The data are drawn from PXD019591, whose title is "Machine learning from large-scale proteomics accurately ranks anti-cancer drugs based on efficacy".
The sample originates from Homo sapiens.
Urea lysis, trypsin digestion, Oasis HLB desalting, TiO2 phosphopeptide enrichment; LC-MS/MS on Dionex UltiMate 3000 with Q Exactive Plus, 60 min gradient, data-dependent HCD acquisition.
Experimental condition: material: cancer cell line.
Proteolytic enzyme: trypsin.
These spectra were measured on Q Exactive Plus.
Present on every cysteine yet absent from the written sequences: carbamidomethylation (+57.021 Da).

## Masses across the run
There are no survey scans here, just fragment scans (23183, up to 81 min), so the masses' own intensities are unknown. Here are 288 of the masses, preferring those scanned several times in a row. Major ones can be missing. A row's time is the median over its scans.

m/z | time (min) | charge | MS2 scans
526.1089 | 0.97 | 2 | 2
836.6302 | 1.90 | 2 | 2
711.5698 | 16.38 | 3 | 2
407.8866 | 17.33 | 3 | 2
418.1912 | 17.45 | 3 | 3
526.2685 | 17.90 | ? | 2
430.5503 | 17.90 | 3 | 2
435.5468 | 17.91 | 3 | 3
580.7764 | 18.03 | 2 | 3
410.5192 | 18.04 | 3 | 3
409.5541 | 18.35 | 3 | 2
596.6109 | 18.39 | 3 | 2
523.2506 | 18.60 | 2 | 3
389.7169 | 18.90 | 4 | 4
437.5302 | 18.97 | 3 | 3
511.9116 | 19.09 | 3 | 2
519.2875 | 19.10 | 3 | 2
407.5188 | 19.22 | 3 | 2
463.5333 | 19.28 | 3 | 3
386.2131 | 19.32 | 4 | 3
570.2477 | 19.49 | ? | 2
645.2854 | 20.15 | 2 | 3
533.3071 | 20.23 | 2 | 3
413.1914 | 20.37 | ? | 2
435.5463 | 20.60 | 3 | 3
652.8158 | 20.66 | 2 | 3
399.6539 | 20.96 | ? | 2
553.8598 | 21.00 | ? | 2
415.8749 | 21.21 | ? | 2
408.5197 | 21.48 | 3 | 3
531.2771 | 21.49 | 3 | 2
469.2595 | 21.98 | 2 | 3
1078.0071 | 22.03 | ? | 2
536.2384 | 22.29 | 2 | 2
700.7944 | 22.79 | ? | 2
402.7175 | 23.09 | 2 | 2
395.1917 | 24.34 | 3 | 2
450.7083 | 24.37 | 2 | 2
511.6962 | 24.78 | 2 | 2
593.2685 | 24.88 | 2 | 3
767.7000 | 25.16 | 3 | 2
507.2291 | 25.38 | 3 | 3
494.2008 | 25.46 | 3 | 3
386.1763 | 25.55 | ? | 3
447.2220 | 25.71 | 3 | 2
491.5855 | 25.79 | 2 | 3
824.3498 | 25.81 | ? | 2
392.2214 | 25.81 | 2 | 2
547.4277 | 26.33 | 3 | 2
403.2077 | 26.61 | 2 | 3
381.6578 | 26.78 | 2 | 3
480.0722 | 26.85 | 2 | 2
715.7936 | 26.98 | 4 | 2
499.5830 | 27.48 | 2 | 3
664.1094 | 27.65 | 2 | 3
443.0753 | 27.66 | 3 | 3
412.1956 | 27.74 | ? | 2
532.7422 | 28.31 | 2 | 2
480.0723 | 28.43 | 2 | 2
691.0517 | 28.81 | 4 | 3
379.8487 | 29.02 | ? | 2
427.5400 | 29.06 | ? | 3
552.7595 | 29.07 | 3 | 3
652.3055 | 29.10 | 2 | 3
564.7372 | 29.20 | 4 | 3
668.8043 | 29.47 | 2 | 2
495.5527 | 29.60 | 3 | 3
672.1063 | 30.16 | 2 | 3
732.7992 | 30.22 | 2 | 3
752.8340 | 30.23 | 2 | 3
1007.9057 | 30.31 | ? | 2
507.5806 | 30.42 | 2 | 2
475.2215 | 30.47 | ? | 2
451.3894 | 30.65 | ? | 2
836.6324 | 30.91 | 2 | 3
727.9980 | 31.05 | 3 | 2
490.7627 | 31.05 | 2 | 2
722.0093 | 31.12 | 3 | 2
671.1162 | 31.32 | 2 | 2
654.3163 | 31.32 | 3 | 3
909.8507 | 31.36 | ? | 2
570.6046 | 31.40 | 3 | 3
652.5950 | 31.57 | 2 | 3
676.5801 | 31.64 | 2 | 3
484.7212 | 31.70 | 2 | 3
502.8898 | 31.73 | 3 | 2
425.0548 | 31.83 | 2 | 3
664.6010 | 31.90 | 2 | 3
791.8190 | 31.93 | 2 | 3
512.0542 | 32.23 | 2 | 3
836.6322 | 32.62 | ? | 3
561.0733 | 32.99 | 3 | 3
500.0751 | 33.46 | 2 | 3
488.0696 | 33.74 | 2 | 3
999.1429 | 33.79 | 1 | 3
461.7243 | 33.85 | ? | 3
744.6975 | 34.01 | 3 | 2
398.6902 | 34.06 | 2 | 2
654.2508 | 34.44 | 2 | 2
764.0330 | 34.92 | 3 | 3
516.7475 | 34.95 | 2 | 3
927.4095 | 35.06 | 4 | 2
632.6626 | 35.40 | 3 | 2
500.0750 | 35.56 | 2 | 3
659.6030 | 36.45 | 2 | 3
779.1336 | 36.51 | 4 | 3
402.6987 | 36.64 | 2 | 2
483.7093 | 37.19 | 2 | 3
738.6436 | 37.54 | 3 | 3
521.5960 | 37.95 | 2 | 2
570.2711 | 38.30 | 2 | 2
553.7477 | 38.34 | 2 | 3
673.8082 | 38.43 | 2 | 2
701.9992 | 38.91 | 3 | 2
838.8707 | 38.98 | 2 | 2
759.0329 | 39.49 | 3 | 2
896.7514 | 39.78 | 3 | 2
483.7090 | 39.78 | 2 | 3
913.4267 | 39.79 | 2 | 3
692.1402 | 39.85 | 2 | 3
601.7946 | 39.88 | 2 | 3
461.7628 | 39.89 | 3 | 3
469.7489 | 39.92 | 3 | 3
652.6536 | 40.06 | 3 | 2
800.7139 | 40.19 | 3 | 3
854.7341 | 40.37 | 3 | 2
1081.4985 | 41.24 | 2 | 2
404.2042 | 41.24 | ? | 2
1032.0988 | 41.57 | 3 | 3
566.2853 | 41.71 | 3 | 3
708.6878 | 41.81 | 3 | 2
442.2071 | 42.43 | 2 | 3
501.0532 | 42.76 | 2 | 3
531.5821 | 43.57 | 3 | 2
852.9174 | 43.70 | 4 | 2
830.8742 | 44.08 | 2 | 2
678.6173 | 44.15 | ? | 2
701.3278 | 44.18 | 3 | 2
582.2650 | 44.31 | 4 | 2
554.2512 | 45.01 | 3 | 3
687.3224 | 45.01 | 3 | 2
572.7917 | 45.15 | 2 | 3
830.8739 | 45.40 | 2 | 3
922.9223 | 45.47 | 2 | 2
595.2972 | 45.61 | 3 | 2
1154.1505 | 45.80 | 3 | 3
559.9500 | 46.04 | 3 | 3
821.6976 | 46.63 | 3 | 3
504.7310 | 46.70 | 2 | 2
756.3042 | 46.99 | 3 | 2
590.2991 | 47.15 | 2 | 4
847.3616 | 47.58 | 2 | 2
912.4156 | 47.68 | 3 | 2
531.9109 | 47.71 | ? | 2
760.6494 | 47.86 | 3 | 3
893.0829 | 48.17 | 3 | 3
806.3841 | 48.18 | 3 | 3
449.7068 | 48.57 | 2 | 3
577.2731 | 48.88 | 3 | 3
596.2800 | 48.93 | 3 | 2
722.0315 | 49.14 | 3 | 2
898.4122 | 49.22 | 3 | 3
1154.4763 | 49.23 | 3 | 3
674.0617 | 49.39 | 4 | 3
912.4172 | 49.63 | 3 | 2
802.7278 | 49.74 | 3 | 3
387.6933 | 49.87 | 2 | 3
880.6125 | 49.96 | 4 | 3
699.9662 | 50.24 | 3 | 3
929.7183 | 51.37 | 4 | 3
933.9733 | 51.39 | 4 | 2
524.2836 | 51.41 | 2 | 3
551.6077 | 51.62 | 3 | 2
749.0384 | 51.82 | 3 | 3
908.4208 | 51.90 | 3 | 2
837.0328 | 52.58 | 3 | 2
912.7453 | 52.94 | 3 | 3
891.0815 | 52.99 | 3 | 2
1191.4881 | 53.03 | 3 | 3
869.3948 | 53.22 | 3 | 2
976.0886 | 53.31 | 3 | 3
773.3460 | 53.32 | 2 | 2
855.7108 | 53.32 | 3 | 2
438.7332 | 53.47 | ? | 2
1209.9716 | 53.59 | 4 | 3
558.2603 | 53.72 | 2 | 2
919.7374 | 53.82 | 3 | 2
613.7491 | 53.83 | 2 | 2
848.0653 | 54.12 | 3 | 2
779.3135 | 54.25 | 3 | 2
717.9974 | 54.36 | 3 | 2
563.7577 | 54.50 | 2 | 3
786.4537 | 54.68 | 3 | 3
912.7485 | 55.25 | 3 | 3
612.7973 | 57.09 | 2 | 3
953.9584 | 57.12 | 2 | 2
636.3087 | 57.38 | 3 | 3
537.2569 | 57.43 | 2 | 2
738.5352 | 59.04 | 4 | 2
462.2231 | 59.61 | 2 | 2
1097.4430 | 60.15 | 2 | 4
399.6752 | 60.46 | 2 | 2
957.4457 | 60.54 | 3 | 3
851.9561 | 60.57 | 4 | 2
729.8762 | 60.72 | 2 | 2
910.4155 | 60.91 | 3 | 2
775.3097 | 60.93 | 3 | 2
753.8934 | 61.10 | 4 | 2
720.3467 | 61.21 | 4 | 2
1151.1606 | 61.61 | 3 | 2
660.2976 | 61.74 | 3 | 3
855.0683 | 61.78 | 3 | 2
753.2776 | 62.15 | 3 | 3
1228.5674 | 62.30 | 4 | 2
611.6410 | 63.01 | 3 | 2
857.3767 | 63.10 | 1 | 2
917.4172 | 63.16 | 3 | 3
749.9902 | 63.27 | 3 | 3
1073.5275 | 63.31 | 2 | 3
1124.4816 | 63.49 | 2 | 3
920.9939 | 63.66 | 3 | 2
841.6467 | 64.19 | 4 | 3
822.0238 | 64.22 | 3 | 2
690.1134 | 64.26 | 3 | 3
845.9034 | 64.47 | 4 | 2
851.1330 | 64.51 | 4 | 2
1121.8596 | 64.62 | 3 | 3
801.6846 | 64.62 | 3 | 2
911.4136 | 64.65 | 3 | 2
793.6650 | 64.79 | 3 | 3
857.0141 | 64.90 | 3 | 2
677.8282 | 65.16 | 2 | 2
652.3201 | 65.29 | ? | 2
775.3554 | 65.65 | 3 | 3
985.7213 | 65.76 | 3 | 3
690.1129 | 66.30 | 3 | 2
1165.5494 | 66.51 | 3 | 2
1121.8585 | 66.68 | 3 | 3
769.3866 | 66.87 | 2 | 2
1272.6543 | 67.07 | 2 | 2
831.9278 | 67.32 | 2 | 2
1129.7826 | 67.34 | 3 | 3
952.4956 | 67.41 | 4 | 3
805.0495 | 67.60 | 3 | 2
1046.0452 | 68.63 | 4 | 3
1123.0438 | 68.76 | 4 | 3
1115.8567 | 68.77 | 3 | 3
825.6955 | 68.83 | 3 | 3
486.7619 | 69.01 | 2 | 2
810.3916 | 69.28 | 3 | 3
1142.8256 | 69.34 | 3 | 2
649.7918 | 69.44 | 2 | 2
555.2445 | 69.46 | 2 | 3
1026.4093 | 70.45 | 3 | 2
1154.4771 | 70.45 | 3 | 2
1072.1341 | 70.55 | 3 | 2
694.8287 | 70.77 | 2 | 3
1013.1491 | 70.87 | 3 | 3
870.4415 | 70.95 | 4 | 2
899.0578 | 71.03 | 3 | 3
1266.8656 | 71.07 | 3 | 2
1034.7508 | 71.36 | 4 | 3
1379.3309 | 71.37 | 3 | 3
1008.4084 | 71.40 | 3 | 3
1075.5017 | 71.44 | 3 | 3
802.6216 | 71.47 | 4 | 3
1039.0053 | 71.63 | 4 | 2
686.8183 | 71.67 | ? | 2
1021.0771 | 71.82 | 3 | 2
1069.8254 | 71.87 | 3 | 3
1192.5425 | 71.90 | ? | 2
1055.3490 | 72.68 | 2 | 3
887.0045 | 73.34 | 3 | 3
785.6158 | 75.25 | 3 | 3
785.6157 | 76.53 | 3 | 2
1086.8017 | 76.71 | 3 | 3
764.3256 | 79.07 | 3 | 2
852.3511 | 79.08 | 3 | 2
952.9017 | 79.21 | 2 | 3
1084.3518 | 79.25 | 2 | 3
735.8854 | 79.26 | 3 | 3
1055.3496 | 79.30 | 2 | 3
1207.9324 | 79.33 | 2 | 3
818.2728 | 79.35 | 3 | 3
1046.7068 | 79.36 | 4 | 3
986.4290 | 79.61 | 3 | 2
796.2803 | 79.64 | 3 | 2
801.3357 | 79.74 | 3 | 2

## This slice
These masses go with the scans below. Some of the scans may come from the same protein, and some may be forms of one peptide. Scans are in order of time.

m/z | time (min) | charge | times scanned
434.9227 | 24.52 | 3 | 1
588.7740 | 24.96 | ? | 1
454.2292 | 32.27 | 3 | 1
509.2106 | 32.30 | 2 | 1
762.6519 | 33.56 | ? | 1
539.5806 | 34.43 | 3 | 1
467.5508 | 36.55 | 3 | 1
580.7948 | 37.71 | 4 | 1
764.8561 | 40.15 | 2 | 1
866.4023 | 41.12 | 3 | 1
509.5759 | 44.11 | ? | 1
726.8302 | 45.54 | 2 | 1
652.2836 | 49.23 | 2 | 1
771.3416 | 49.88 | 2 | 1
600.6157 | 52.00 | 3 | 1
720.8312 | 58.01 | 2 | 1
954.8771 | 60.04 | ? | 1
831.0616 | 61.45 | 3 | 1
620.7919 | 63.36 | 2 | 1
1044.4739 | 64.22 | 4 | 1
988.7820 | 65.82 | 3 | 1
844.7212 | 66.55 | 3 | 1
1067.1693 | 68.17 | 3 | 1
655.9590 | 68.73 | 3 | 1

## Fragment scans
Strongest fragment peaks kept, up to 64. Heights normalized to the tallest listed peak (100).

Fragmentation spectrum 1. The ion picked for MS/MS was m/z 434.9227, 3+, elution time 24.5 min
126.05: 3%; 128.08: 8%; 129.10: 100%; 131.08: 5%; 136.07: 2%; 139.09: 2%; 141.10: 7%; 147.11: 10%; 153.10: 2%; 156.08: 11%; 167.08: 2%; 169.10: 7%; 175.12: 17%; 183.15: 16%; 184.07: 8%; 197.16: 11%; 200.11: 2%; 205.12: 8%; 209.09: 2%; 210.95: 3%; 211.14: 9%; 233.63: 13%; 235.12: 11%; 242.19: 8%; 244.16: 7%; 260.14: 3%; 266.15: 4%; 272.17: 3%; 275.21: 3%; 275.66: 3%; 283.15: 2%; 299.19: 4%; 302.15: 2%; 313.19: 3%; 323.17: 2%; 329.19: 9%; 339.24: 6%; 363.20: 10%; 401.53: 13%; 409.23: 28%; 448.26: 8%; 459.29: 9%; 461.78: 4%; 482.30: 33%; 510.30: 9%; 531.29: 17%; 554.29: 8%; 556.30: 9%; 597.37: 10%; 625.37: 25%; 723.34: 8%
Peak annotations: 129.10 is y1-H2O, 147.11 is y1, 242.19 is b2, 275.21 is y2, 313.19 is y6-H3PO4++, 339.24 is b3, 459.29 is y4, 482.30 is y9-H3PO4++, 531.29 is y9++, 625.37 is y6-H3PO4, 723.34 is y6
Sequence: KIPLKPS[+79.9663]PSKK (0.98)
Protein: Phosphatidylinositol 4-phosphate 5-kinase type-1 alpha (PIP5K1A, Q99755) (or a close relative)

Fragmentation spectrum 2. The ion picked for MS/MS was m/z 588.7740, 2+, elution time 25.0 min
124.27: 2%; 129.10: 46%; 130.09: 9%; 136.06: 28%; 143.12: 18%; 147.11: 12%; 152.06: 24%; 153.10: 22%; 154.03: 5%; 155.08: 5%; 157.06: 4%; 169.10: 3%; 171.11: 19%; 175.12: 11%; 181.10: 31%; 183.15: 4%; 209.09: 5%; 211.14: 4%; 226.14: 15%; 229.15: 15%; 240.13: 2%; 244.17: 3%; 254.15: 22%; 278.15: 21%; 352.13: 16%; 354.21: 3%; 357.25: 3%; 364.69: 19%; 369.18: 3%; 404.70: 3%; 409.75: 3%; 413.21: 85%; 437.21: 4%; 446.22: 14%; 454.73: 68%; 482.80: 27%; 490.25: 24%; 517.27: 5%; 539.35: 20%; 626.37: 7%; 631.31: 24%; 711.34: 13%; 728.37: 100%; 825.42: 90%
Peak annotations: 129.10 is y1-H2O, 130.09 is y1-NH3, 143.12 is a2, 147.11 is y1, 153.10 is b2-H2O, 171.11 is b2, 254.15 is b3-H3PO4, 352.13 is b3, 364.69 is y6++, 404.70 is y7-NH3++, 413.21 is y7++, 437.21 is int(PPNQ), 454.73 is y8-H3PO4++, 490.25 is y9-H3PO4++, 517.27 is y4, 631.31 is y5, 711.34 is y6-NH3, 728.37 is y6, 825.42 is y7
Sequence: VAT[+79.9663]PPNQNQK (0.99)
Protein: Transmembrane protein 214 (TMEM214, Q6NUQ4)

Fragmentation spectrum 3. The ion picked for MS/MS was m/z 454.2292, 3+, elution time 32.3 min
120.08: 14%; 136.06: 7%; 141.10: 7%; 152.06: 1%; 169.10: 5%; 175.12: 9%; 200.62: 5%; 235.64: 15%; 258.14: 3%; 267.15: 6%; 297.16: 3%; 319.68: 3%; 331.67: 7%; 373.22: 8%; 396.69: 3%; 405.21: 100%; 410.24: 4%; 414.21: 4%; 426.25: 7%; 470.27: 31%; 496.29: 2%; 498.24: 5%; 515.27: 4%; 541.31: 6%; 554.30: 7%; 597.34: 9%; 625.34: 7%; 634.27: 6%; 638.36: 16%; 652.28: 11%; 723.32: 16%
Peak annotations: 141.10 is int(AP-CO), 169.10 is int(AP), 175.12 is y1, 235.64 is y4++, 297.16 is b3-H3PO4, 319.68 is y6++, 373.22 is y3, 470.27 is y4, 541.31 is y5, 554.30 is b6-H3PO4, 625.34 is b7-H3PO4, 634.27 is b6-H2O, 638.36 is y6, 652.28 is b6, 723.32 is b7
Sequence: RGT[+79.9663]LSGAPAPPTR (0.80) / RGTLS[+79.9663]GAPAPPTR (0.20)
Protein: Kinesin-like protein KIFC1 (KIFC1, Q9BW19)

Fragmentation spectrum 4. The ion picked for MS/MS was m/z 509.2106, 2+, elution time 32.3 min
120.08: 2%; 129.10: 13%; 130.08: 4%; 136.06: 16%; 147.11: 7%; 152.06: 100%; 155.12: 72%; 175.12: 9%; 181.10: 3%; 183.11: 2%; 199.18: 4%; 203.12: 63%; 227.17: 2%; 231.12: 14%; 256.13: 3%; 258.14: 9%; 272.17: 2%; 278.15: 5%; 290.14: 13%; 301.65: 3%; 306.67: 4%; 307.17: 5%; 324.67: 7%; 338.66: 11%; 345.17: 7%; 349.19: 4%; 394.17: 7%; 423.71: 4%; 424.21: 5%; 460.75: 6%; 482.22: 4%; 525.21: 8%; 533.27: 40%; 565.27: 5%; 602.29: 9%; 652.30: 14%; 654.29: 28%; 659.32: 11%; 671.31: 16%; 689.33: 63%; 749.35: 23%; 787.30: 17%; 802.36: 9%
Peak annotations: 129.10 is y1-H2O, 130.08 is y1-NH3, 147.11 is y1, 203.12 is a2, 231.12 is b2, 256.13 is int(PSA), 278.15 is y2, 301.65 is y6-H3PO4++, 345.17 is y7-H3PO4++, 349.19 is y3, 533.27 is y5, 602.29 is y6-H3PO4, 689.33 is y7-H3PO4, 787.30 is y7
Sequence: VMSS[+79.9663]PSAMK (0.98)
Protein: BRCA1-associated RING domain protein 1 (BARD1, Q99728)

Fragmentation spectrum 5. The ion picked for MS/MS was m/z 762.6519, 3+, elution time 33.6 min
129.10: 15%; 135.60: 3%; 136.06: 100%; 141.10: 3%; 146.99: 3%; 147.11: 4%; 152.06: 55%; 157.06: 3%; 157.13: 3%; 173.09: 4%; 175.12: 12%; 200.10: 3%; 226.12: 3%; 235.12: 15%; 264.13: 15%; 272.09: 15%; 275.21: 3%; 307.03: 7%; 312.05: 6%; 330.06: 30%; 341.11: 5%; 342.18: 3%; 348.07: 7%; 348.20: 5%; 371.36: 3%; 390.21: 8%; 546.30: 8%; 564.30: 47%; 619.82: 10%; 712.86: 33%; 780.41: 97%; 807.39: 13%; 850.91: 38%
Peak annotations: 157.06 is b2-H3PO4, 175.12 is y1, 235.12 is int(PH), 272.09 is b3-H3PO4, 342.18 is y6++, 348.20 is int(PHL), 390.21 is y3, 546.30 is y5, 564.30 is y10++, 619.82 is y11-H2O++, 780.41 is y7, 807.39 is y14++, 850.91 is y15++
Sequence: SS[+79.9663]DSESNENEPHLPHGVSQR (0.55) / S[+79.9663]SDSESNENEPHLPHGVSQR (0.35) / SSDS[+79.9663]ESNENEPHLPHGVSQR (0.05)
Protein: Zinc phosphodiesterase ELAC protein 2 (ELAC2, Q9BQ52)

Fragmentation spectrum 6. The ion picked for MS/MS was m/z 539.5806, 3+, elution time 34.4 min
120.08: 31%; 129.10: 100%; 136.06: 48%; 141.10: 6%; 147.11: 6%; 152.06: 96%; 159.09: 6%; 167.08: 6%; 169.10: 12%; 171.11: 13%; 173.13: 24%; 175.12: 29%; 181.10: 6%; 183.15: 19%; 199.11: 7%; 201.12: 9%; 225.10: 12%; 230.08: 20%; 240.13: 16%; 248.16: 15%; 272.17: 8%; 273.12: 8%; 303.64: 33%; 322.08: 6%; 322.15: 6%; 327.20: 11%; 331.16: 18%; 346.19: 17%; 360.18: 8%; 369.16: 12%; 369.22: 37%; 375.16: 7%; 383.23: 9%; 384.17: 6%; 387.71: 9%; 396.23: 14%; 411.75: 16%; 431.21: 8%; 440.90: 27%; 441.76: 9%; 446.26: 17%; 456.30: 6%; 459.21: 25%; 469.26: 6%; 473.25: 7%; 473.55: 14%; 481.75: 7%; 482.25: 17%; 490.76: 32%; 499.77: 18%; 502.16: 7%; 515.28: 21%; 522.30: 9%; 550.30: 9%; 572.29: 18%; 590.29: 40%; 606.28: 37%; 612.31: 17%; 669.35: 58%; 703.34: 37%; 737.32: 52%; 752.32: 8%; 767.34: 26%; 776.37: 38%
Peak annotations: 120.08 is immonium F, 183.15 is a2, 248.16 is y2, 322.08 is int(PGS[+79.9663]), 322.15 is int(PSH), 327.20 is int(PTK), 360.18 is b6++, 375.16 is y7-H2O++, 384.17 is y7++, 446.26 is y4, 459.21 is int(PSHH), 515.28 is y5-H3PO4, 572.29 is b5, 606.28 is int(PSHHF), 669.35 is y7-H3PO4, 703.34 is y13-H3PO4++, 737.32 is int(PSHHFM), 752.32 is y13++, 767.34 is y7
Sequence: IPSHHFMPGS[+79.9663]PTKT (0.98)
Protein: E3 ubiquitin-protein ligase MSL2 (MSL2, Q9HCI7)

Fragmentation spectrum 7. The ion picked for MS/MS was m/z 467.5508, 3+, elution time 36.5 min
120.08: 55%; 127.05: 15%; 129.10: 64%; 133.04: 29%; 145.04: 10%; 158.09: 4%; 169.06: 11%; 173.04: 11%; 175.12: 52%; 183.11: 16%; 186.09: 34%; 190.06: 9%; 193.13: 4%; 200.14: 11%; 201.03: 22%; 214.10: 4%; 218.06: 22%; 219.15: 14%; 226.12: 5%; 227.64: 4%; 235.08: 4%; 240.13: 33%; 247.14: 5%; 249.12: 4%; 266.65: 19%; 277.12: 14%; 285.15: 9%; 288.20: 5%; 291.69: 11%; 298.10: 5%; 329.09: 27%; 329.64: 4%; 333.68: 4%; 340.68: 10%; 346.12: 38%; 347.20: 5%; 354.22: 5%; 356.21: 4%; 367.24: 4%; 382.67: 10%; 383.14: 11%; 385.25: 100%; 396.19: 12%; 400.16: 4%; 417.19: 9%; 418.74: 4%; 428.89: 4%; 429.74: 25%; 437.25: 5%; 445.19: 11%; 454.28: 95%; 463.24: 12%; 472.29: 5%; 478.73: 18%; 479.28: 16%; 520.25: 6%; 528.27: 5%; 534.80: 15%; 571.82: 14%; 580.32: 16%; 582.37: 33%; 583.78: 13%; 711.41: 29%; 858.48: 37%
Peak annotations: 120.08 is immonium F, 133.04 is a1, 158.09 is y1-NH3, 175.12 is y1, 186.09 is int(GQ), 190.06 is a2, 193.13 is y3++, 218.06 is b2, 219.15 is int(VF-CO), 227.64 is y4-H3PO4++, 247.14 is int(VF), 249.12 is int(FE-CO), 277.12 is int(FE), 285.15 is int(GQV), 288.20 is y2, 291.69 is y5-H3PO4++, 329.09 is b3-NH3, 340.68 is y5++, 346.12 is b3, 356.21 is y6-H3PO4++, 367.24 is y3-H2O, 385.25 is y3, 396.19 is y6-H2O++, 417.19 is a4, 429.74 is y7-H3PO4++, 445.19 is b4, 454.28 is y4-H3PO4, 478.73 is y7++, 479.28 is y8-H3PO4++, 528.27 is y8++, 571.82 is y10-H3PO4++, 582.37 is y5-H3PO4, 583.78 is y9-NH3++, 711.41 is y6-H3PO4, 858.48 is y7-H3PO4
Sequence: CGQVFEKS[+79.9663]PLR (0.99)
Protein: Large ribosomal subunit protein eL20 (RPL18A, Q02543)

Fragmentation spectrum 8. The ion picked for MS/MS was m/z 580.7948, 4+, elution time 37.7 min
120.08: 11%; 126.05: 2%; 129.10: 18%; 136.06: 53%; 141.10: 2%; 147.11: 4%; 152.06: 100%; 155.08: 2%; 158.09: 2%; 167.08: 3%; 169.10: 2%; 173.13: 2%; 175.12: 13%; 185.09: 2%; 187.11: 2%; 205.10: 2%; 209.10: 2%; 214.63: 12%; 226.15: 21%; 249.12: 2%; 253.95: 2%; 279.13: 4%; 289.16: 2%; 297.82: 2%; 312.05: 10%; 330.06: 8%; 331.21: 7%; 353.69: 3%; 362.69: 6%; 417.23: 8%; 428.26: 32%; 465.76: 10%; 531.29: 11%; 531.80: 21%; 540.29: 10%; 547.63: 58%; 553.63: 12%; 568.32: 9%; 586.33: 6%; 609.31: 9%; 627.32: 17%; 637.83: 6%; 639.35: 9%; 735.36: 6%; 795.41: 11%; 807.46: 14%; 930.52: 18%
Peak annotations: 120.08 is immonium F, 158.09 is y1-NH3, 175.12 is y1, 205.10 is b4-H2O++, 214.63 is y4++, 331.21 is y3, 353.69 is b7-H2O++, 362.69 is b7++, 417.23 is y9-H3PO4++, 428.26 is y4, 465.76 is y10-H3PO4++, 540.29 is b5, 568.32 is y6-H3PO4, 609.31 is b6-H2O, 627.32 is b6, 637.83 is b13-H2O++, 639.35 is y7-H3PO4, 795.41 is b8, 930.52 is y10-H3PO4
Sequence: FAAHISPAQGSPKPPPAAS[+79.9663]PGVR (0.99)
Protein: Transcription factor EB (TFEB, P19484)

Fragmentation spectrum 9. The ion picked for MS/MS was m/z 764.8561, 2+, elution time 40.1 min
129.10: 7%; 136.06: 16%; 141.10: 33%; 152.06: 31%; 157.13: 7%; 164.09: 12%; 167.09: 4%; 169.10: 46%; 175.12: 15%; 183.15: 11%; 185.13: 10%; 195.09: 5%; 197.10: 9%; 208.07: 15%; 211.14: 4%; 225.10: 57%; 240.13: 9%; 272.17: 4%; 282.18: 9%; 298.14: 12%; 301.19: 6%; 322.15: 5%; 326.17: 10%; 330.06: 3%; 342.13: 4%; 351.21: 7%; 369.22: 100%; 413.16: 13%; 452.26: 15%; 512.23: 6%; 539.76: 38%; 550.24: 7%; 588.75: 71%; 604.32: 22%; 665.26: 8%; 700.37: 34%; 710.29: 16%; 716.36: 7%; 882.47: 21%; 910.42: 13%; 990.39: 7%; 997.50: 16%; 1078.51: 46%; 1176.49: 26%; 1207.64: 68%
Peak annotations: 141.10 is int(AP-CO), 157.13 is a2, 169.10 is int(AP), 175.12 is y1, 185.13 is b2, 240.13 is int(APA), 272.17 is y2, 282.18 is b3, 298.14 is int(PAE), 351.21 is y3-H2O, 369.22 is y3, 413.16 is int(PAED), 452.26 is y4-H3PO4, 512.23 is int(PAEDV), 539.76 is y10-H3PO4++, 588.75 is y10++, 665.26 is y5, 910.42 is y8-H3PO4, 990.39 is y8-H2O, 1078.51 is y10-H3PO4, 1176.49 is y10
Sequence: IAPAPAEDVDT[+79.9663]PPR (0.99)
Protein: Histone-lysine N-methyltransferase EZH2 (EZH2, Q15910)

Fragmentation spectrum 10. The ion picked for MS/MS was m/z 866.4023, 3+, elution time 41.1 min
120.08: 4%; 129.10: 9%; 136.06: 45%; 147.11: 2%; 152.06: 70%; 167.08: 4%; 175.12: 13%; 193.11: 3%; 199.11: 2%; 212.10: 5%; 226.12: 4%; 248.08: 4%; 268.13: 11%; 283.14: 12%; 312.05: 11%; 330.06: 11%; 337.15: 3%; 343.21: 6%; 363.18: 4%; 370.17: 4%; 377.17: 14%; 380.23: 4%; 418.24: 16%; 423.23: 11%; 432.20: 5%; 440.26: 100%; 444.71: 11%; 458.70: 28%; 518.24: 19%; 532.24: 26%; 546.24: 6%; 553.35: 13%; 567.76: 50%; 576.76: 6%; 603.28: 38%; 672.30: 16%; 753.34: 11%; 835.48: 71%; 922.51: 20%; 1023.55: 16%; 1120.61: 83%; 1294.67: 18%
Peak annotations: 120.08 is immonium F, 175.12 is y1, 199.11 is int(PT), 212.10 is int(PN), 283.14 is int(PNA), 343.21 is y3, 370.17 is int(SPNA), 377.17 is b8-H3PO4++, 418.24 is y8++, 423.23 is y4-NH3, 432.20 is b5-H3PO4, 440.26 is y4, 458.70 is b9-H3PO4++, 532.24 is b10-H3PO4++, 553.35 is y5, 567.76 is b11-H3PO4++, 603.28 is b12-H3PO4++, 753.34 is b8-H3PO4, 835.48 is y8, 922.51 is y9, 1023.55 is y10, 1120.61 is y11, 1294.67 is y13
Sequence: AS[+79.9663]PGHSPHYFAASSPTSPNALPPAR (0.60) / ASPGHS[+79.9663]PHYFAASSPTSPNALPPAR (0.40)
Protein: Nuclear pore membrane glycoprotein 210 (NUP210, Q8TEM1)

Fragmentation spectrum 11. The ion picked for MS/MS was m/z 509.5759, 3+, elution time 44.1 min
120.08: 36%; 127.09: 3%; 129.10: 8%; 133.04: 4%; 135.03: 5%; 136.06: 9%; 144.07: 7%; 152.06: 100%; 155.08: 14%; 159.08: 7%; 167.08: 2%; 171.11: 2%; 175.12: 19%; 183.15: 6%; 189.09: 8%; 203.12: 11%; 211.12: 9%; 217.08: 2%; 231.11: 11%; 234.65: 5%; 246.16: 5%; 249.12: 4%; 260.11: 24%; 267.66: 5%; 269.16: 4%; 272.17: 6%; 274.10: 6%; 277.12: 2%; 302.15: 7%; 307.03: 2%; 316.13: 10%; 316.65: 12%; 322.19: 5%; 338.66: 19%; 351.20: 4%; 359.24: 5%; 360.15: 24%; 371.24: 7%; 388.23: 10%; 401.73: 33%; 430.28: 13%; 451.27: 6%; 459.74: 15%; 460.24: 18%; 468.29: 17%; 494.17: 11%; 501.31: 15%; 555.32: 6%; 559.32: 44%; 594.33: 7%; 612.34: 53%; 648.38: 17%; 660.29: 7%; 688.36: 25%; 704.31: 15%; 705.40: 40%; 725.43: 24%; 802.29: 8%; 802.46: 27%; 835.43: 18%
Peak annotations: 175.12 is y1, 234.65 is y4++, 269.16 is y5-H2O++, 371.24 is y3, 451.27 is y4-NH3, 468.29 is y4, 494.17 is b4-H3PO4, 555.32 is y5, 594.33 is y6-H2O, 612.34 is y6, 704.31 is b6-H3PO4, 725.43 is y7, 802.29 is b6
Sequence: RS[+79.9663]TS[+79.9663]PIIGSPPVR (0.55) / RST[+79.9663]S[+79.9663]PIIGSPPVR (0.35) / RS[+79.9663]T[+79.9663]SPIIGSPPVR (0.05)
Protein: Protein PAT1 homolog 1 (PATL1, Q86TB9)

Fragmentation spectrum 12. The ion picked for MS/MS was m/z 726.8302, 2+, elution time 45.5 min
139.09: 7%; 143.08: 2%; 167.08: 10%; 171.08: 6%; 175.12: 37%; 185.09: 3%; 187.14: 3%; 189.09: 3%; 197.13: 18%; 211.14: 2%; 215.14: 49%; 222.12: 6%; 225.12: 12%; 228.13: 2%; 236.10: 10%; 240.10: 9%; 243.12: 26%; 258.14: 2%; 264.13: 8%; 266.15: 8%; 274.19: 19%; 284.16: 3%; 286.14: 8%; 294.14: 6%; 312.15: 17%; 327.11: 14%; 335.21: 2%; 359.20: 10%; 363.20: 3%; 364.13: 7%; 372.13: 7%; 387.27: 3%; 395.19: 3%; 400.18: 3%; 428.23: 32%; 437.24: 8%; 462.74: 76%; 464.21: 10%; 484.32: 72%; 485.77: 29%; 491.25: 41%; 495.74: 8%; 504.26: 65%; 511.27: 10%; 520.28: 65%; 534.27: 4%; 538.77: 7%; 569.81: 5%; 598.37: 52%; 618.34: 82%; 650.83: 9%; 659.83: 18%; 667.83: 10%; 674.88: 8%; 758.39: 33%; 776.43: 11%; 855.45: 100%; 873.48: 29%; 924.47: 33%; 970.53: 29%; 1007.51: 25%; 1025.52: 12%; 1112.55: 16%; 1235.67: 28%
Peak annotations: 171.08 is int(ST-H2O), 175.12 is y1, 189.09 is int(ST), 211.14 is int(PI), 215.14 is a2, 225.12 is b2-H2O, 274.19 is y2, 312.15 is b3-H2O, 372.13 is int(PCN), 387.27 is y3, 428.23 is y7++, 462.74 is y8-H3PO4++, 484.32 is y4, 598.37 is y5, 758.39 is y6, 855.45 is y7, 924.47 is y8-H3PO4, 1025.52 is y9-H3PO4, 1112.55 is y10-H3PO4
Sequence: ELSTS[+79.9663]PCNPIVR (0.98)
Protein: Zinc finger protein 106 (ZNF106, Q9H2Y7)

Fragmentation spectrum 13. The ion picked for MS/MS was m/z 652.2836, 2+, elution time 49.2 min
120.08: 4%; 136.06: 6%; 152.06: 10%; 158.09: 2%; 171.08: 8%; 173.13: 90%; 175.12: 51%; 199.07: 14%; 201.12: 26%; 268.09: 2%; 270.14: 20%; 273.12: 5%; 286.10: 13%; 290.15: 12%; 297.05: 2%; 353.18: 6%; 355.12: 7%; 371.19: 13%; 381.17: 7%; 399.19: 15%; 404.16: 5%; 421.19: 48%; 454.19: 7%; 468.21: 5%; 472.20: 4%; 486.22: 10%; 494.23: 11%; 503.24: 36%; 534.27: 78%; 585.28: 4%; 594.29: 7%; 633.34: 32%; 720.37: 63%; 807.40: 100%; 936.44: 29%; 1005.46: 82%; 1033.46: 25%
Peak annotations: 158.09 is y1-NH3, 173.13 is a2, 175.12 is y1, 201.12 is b2, 270.14 is b3-H3PO4, 273.12 is y2-NH3, 290.15 is y2, 297.05 is int(S[+79.9663]E), 399.19 is b4-H3PO4, 404.16 is y3-NH3, 421.19 is y3, 486.22 is b5-H3PO4, 503.24 is y9-H3PO4++, 534.27 is y4, 633.34 is y5, 720.37 is y6, 807.40 is y7, 936.44 is y8, 1005.46 is y9-H3PO4
Sequence: SLS[+79.9663]ESSVIMDR (0.99)
Protein: Zinc finger protein 106 (ZNF106, Q9H2Y7)

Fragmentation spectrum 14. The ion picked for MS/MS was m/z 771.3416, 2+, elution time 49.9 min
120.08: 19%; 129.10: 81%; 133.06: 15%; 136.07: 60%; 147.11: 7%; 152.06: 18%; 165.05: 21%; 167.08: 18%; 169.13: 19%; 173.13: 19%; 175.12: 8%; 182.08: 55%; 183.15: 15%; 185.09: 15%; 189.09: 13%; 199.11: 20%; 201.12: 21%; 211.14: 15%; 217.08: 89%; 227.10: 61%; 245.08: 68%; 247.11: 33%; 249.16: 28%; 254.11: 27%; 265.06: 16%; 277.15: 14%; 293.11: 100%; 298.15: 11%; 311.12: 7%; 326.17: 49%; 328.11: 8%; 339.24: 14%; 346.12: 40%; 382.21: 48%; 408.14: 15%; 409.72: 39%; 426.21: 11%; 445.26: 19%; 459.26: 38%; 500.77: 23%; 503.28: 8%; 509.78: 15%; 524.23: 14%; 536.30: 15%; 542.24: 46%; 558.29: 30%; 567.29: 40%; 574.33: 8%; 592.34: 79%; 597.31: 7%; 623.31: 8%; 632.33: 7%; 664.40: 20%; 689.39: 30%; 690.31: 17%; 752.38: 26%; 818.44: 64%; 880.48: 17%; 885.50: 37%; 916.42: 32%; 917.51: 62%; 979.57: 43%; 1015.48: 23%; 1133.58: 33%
Peak annotations: 136.07 is immonium Y, 167.08 is b2-H3PO4, 173.13 is int(VT-CO), 182.08 is y1, 183.15 is int(PL-CO), 189.09 is int(TD-CO), 199.11 is int(PE-CO), 201.12 is int(VT), 211.14 is int(PL), 217.08 is int(TD), 227.10 is int(PE), 245.08 is int(DE), 254.11 is b3-H3PO4, 265.06 is b2, 293.11 is y2-H2O, 311.12 is y2, 326.17 is int(PEV), 328.11 is int(TDE-H2O), 339.24 is int(KPL), 346.12 is int(TDE), 382.21 is b4-H3PO4, 408.14 is y3-H2O, 409.72 is b8-H3PO4++, 459.26 is b9-H3PO4++, 509.78 is b10-H3PO4++, 536.30 is int(PLPEV), 542.24 is int(PEVTD), 567.29 is b11-H3PO4++, 592.34 is b6-H3PO4, 689.39 is b7-H3PO4, 690.31 is b6, 818.44 is b8-H3PO4, 916.42 is b8, 917.51 is b9-H3PO4, 1015.48 is b9, 1133.58 is b11-H3PO4
Sequence: S[+79.9663]PSKPLPEVTDEY (0.98)
Protein: Lupus La protein (SSB, P05455)

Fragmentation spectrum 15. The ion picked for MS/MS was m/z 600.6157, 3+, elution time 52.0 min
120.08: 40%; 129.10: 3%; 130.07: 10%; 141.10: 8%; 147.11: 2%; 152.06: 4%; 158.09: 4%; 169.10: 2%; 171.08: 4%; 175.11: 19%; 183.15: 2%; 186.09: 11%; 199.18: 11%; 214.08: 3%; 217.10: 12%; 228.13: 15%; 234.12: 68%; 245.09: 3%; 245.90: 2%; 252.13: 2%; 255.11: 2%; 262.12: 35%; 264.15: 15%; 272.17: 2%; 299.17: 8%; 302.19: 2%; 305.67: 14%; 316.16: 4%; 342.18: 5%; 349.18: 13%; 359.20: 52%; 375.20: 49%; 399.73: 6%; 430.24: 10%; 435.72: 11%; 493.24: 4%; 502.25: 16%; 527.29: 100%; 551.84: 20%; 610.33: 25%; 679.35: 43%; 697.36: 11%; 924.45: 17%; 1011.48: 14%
Peak annotations: no ion series assigned
Sequence: no peptide assigned

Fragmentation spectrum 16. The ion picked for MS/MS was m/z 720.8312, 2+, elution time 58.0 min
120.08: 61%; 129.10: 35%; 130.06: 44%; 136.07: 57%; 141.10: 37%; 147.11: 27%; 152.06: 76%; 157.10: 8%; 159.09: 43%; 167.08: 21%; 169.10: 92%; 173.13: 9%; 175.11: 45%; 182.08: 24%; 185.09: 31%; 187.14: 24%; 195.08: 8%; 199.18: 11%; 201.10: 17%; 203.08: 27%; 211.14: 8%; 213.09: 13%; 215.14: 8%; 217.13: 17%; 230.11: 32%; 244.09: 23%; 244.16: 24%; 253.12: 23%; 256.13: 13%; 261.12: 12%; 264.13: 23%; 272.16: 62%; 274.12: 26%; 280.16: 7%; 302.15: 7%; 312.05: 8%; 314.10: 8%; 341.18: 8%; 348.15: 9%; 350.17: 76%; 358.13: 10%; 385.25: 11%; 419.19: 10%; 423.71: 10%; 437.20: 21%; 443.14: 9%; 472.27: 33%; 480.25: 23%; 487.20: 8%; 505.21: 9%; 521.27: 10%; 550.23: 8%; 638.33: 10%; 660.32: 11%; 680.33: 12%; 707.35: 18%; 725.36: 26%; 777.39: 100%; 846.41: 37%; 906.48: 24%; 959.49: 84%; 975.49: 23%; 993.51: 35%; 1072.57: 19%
Peak annotations: 182.08 is y1, 253.12 is y2, 350.17 is y3, 419.19 is y4-H2O, 437.20 is y4, 906.48 is b9-H3PO4, 993.51 is b10-H3PO4
Sequence: KASPPS[+79.9663]GLWSPAY (0.30) / KAS[+79.9663]PPSGLWSPAY (0.20) / KASPPSGLWS[+79.9663]PAY (0.20)
Protein: Nuclear pore membrane glycoprotein 210 (NUP210, Q8TEM1), if the peptide is right

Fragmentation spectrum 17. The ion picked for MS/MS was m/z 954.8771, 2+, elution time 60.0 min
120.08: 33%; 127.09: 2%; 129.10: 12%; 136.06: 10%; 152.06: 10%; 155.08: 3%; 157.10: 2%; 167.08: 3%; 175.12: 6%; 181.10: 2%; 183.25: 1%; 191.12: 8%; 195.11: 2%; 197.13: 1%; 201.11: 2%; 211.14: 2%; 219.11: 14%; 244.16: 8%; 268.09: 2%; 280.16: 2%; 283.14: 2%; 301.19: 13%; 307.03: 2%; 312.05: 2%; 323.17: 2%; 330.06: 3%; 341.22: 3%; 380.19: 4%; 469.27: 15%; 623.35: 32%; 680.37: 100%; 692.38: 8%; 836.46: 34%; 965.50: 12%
Peak annotations: 120.08 is immonium F, 127.09 is int(GP-CO), 129.10 is y1-H2O, 155.08 is int(GP), 157.10 is int(GV), 191.12 is a2, 219.11 is b2, 244.16 is y2, 301.19 is y3, 323.17 is int(PGPA), 380.19 is int(PGPAG), 469.27 is y5, 623.35 is y7, 680.37 is y8, 836.46 is y10, 965.50 is y11
Sequence: FAFS[+79.9663]S[+79.9663]EDEGVGPGPAGPK (0.90)
Protein: Microtubule-associated serine/threonine-protein kinase 3 (MAST3, O60307)

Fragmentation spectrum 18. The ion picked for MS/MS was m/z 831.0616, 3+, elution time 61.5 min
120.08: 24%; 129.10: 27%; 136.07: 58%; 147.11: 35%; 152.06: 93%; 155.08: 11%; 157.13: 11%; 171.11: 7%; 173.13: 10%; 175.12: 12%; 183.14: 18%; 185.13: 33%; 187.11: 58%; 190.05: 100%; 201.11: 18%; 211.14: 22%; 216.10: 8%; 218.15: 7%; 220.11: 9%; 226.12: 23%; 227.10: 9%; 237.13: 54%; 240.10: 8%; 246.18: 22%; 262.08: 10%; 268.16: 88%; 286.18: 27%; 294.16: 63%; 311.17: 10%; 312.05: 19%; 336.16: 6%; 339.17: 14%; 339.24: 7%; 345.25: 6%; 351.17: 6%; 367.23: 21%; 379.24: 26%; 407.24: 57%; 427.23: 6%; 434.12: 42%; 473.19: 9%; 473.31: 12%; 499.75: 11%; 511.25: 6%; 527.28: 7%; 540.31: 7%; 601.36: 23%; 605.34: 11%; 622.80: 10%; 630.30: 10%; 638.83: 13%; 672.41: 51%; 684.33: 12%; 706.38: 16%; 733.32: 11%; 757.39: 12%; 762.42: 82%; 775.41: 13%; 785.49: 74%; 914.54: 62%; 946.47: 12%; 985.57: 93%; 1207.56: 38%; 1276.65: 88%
Peak annotations: 129.10 is y1-H2O, 147.11 is y1, 173.13 is y3++, 237.13 is b2, 246.18 is y2, 268.16 is int(GLP), 294.16 is b3, 345.25 is y3, 379.24 is a4, 407.24 is b4, 427.23 is int(AQQV), 473.31 is y4, 601.36 is y5, 605.34 is b6, 672.41 is y6, 706.38 is b7, 775.41 is b8-H3PO4, 785.49 is y7, 914.54 is y8, 985.57 is y9
Sequence: VHGLPTTS[+79.9663]PSGMNM[+15.9949]AELAQQVVK (0.50) / VHGLPTTS[+79.9663]PSGM[+15.9949]NMAELAQQVVK (0.40)
Protein: Transcription factor EB (TFEB, P19484)

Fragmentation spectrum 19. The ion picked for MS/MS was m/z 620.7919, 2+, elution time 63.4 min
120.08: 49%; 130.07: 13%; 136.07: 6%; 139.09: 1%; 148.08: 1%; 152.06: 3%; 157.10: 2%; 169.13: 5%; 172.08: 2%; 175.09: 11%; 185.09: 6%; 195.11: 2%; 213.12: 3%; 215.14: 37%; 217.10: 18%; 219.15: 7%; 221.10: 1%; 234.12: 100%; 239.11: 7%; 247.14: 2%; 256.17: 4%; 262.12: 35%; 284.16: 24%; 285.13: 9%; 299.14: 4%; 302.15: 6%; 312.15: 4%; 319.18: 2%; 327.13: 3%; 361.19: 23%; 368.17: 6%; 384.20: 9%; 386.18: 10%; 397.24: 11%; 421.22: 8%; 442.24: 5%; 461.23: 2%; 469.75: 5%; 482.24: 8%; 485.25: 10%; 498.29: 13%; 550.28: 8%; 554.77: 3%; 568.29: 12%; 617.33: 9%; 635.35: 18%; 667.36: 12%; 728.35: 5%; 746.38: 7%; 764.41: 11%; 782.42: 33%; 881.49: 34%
Peak annotations: 120.08 is immonium F, 215.14 is y2, 219.15 is int(FV-CO), 221.10 is int(HT-H2O), 234.12 is a2, 239.11 is int(HT), 247.14 is int(FV), 262.12 is b2, 284.16 is y3-H3PO4, 285.13 is int(FH), 361.19 is b3, 368.17 is int(FHT-H2O), 384.20 is int(VFH), 386.18 is int(FHT), 397.24 is y4-H3PO4, 421.22 is b7-H2O++, 485.25 is int(VFHT), 498.29 is y5-H3PO4, 554.77 is y9-H2O++, 635.35 is y6-H3PO4, 728.35 is b6-H2O, 746.38 is b6, 782.42 is y7-H3PO4, 881.49 is y8-H3PO4
Sequence: NFVFHTLS[+79.9663]PV (0.98)
Protein: Claspin (CLSPN, Q9HAW4)

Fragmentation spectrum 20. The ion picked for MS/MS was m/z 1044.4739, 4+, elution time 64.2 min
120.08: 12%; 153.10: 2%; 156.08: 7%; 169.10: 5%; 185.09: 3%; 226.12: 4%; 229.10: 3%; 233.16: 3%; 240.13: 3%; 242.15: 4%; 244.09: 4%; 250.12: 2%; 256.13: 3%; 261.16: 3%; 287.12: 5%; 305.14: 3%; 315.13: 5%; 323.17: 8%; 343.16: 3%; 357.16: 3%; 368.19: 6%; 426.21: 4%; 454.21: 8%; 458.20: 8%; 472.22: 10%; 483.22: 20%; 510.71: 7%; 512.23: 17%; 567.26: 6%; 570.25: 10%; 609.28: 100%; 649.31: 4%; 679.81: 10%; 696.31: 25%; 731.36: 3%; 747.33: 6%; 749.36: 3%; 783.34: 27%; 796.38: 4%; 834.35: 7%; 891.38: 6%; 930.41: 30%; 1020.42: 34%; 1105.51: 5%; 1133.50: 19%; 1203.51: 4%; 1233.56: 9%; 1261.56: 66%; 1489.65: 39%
Peak annotations: 120.08 is immonium F, 242.15 is b2, 747.33 is b6, 1105.51 is a10, 1133.50 is b10, 1233.56 is y22++
Sequence: LQDNFETDAVYDLPSSSEDQLLEHAEGQPVACNGHCK as its M+1 isotope (0.35) / LQDNFETDAVYDLPSSSEDQLLEHAEGQPVACN[+0.9840]GHCK (0.20)
Protein: m7GpppN-mRNA hydrolase (DCP2, Q8IU60), if the peptide is right

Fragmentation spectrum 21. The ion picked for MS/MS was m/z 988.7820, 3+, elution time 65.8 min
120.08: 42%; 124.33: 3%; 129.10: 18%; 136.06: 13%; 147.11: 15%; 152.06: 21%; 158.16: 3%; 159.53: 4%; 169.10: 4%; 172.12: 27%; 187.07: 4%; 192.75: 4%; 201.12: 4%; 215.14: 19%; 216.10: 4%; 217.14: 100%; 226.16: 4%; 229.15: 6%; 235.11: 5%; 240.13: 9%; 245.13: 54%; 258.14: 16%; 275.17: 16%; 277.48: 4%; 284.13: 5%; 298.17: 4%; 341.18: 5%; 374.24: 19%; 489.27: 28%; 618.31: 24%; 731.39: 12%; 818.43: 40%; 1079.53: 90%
Peak annotations: 120.08 is immonium F, 129.10 is y1-H2O, 147.11 is y1, 201.12 is int(SI), 217.14 is a2, 235.11 is int(FS), 245.13 is b2, 258.14 is y2-NH3, 275.17 is y2, 374.24 is y3, 489.27 is y4, 618.31 is y5, 731.39 is y6, 818.43 is y7, 1079.53 is y10
Sequence: MLFSSALVSSHSDNES[+79.9663]LGGFSIEDVQK (0.20) / MLFSSALVSSHS[+79.9663]DNESLGGFSIEDVQK (0.15) / MLFSS[+79.9663]ALVSSHSDNESLGGFSIEDVQK (0.15) / MLFS[+79.9663]SALVSSHSDNESLGGFSIEDVQK (0.10)
Protein: PHD finger protein 6 (PHF6, Q8IWS0), if the peptide is right

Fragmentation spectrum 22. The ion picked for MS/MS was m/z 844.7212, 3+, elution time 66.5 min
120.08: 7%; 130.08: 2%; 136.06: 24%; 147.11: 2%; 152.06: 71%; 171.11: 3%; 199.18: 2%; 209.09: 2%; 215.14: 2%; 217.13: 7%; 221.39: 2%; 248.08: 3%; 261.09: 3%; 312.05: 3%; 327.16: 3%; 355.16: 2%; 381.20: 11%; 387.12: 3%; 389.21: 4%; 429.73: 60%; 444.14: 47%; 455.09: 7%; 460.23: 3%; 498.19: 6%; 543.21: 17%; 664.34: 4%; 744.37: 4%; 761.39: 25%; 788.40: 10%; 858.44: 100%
Peak annotations: 120.08 is immonium F, 130.08 is y1-NH3, 147.11 is y1, 171.11 is b2, 261.09 is int(ME), 327.16 is b4-H2O, 381.20 is y6++, 389.21 is y3, 429.73 is y7++, 664.34 is y5, 744.37 is y6-NH3, 761.39 is y6, 858.44 is y7
Sequence: LGSSDILNYS[+79.9663]GNLMEPPFQNQK (0.25) / LGSS[+79.9663]DILNYSGNLMEPPFQNQK (0.25) / LGS[+79.9663]SDILNYSGNLMEPPFQNQK (0.25) / LGSSDILNY[+79.9663]SGNLMEPPFQNQK (0.10)
Protein: Thioredoxin domain-containing protein 9 (TXNDC9, O14530)

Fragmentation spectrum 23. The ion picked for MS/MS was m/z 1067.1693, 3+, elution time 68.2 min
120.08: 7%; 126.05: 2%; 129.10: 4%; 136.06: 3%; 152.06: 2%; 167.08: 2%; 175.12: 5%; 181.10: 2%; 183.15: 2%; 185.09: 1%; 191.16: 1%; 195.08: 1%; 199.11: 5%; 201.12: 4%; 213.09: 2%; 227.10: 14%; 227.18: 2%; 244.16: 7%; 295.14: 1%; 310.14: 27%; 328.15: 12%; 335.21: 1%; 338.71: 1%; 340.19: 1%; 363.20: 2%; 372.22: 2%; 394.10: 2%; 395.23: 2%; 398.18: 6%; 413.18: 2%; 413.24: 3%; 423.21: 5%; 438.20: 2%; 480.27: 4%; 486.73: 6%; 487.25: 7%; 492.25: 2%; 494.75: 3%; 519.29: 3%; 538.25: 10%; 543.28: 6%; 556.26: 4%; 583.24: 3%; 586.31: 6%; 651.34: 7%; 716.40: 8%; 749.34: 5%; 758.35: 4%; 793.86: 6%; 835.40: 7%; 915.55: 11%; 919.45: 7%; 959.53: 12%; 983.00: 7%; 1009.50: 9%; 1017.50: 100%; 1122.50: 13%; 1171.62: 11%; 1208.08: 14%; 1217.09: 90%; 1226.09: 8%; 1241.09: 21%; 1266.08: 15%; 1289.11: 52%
Peak annotations: 120.08 is immonium F, 175.12 is y1, 201.12 is a2, 310.14 is int(PET-H2O), 328.15 is int(PET), 340.19 is int(LPE), 394.10 is int(T[+79.9663]PD), 398.18 is int(PWN), 480.27 is y8++, 538.25 is b5-H2O, 556.26 is b5, 586.31 is y10++, 651.34 is b6-H2O, 716.40 is y6, 919.45 is y18-H3PO4++, 959.53 is y8, 1171.62 is y10, 1217.09 is y23-H3PO4++, 1266.08 is y23++
Sequence: DLPETIPWNPTPSMGGPGT[+79.9663]PDSRPPFLSR (0.60) / DLPETIPWNPTPS[+79.9663]MGGPGTPDSRPPFLSR (0.30)
Protein: Serine/threonine-protein kinase N1 (PKN1, Q16512)

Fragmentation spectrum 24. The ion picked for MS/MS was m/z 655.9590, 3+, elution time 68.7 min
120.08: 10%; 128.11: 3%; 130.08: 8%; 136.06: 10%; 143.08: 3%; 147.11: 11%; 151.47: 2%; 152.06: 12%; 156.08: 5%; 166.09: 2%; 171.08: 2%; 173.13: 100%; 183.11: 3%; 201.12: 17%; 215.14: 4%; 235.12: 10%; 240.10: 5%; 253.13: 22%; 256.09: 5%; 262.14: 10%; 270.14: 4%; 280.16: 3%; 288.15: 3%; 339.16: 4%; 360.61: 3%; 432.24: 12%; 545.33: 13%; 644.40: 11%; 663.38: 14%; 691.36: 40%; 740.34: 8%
Peak annotations: 130.08 is y1-NH3, 147.11 is y1, 173.13 is a2, 183.11 is b2-H2O, 201.12 is b2, 262.14 is y2, 270.14 is b3-H2O, 288.15 is b3, 432.24 is y4, 545.33 is y5, 644.40 is y6, 740.34 is y13-H3PO4++
Sequence: SLSTS[+79.9663]GES[+79.9663]LYHVLGLDK (0.45) / SLSTSGES[+79.9663]LY[+79.9663]HVLGLDK (0.20) / SLSTS[+79.9663]GESLY[+79.9663]HVLGLDK (0.20)
Protein: DnaJ homolog subfamily C member 5 (DNAJC5, Q9H3Z4)

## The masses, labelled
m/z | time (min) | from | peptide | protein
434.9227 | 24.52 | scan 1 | KIPLKPS[+79.9663]PSKK | PIP5K1A (or a close relative)
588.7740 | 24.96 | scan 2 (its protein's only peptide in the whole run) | VAT[+79.9663]PPNQNQK | TMEM214 (rests on one peptide)
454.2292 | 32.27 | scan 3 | RGT[+79.9663]LSGAPAPPTR (site uncertain) | KIFC1
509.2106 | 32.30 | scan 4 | VMSS[+79.9663]PSAMK | BARD1
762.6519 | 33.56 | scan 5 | SS[+79.9663]DSESNENEPHLPHGVSQR (site uncertain) | ELAC2
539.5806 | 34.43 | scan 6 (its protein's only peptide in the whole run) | IPSHHFMPGS[+79.9663]PTKT | MSL2 (rests on one peptide)
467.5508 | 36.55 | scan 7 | CGQVFEKS[+79.9663]PLR | RPL18A
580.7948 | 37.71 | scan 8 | FAAHISPAQGSPKPPPAAS[+79.9663]PGVR | TFEB
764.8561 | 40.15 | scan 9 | IAPAPAEDVDT[+79.9663]PPR | EZH2
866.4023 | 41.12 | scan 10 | AS[+79.9663]PGHSPHYFAASSPTSPNALPPAR (site uncertain) | NUP210
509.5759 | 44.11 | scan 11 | RS[+79.9663]TS[+79.9663]PIIGSPPVR (site uncertain) | PATL1
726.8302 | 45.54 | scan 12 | ELSTS[+79.9663]PCNPIVR | ZNF106
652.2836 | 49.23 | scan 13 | SLS[+79.9663]ESSVIMDR | ZNF106
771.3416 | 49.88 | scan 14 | S[+79.9663]PSKPLPEVTDEY | SSB
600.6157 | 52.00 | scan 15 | unassigned | -
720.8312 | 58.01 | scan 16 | KASPPS[+79.9663]GLWSPAY (only a guess) | NUP210, if the peptide is right
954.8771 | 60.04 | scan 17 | FAFS[+79.9663]S[+79.9663]EDEGVGPGPAGPK | MAST3
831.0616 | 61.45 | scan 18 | VHGLPTTS[+79.9663]PSGMNM[+15.9949]AELAQQVVK (site uncertain) | TFEB
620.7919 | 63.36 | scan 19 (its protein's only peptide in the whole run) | NFVFHTLS[+79.9663]PV | CLSPN (rests on one peptide)
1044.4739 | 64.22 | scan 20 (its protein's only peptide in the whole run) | LQDNFETDAVYDLPSSSEDQLLEHAEGQPVACNGHCK as its M+1 isotope (only a guess) | DCP2, if the peptide is right (rests on one peptide)
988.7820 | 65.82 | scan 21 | MLFSSALVSSHSDNES[+79.9663]LGGFSIEDVQK (only a guess) | PHF6, if the peptide is right
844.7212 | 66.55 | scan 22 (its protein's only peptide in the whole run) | LGSSDILNYS[+79.9663]GNLMEPPFQNQK (site uncertain) | TXNDC9 (rests on one peptide)
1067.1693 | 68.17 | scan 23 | DLPETIPWNPTPSMGGPGT[+79.9663]PDSRPPFLSR (site uncertain) | PKN1
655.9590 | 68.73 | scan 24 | SLSTS[+79.9663]GES[+79.9663]LYHVLGLDK (site uncertain) | DNAJC5

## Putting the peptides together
- Scans 8 and 18: 2 peptides of Transcription factor EB (TFEB, P19484). These scans cover residues 104-126 and 325-347 of its 476 residues.
- Scans 12 and 13: 2 peptides of Zinc finger protein 106 (ZNF106, Q9H2Y7). These scans cover residues 637-648 and 859-869 of its 1883 residues.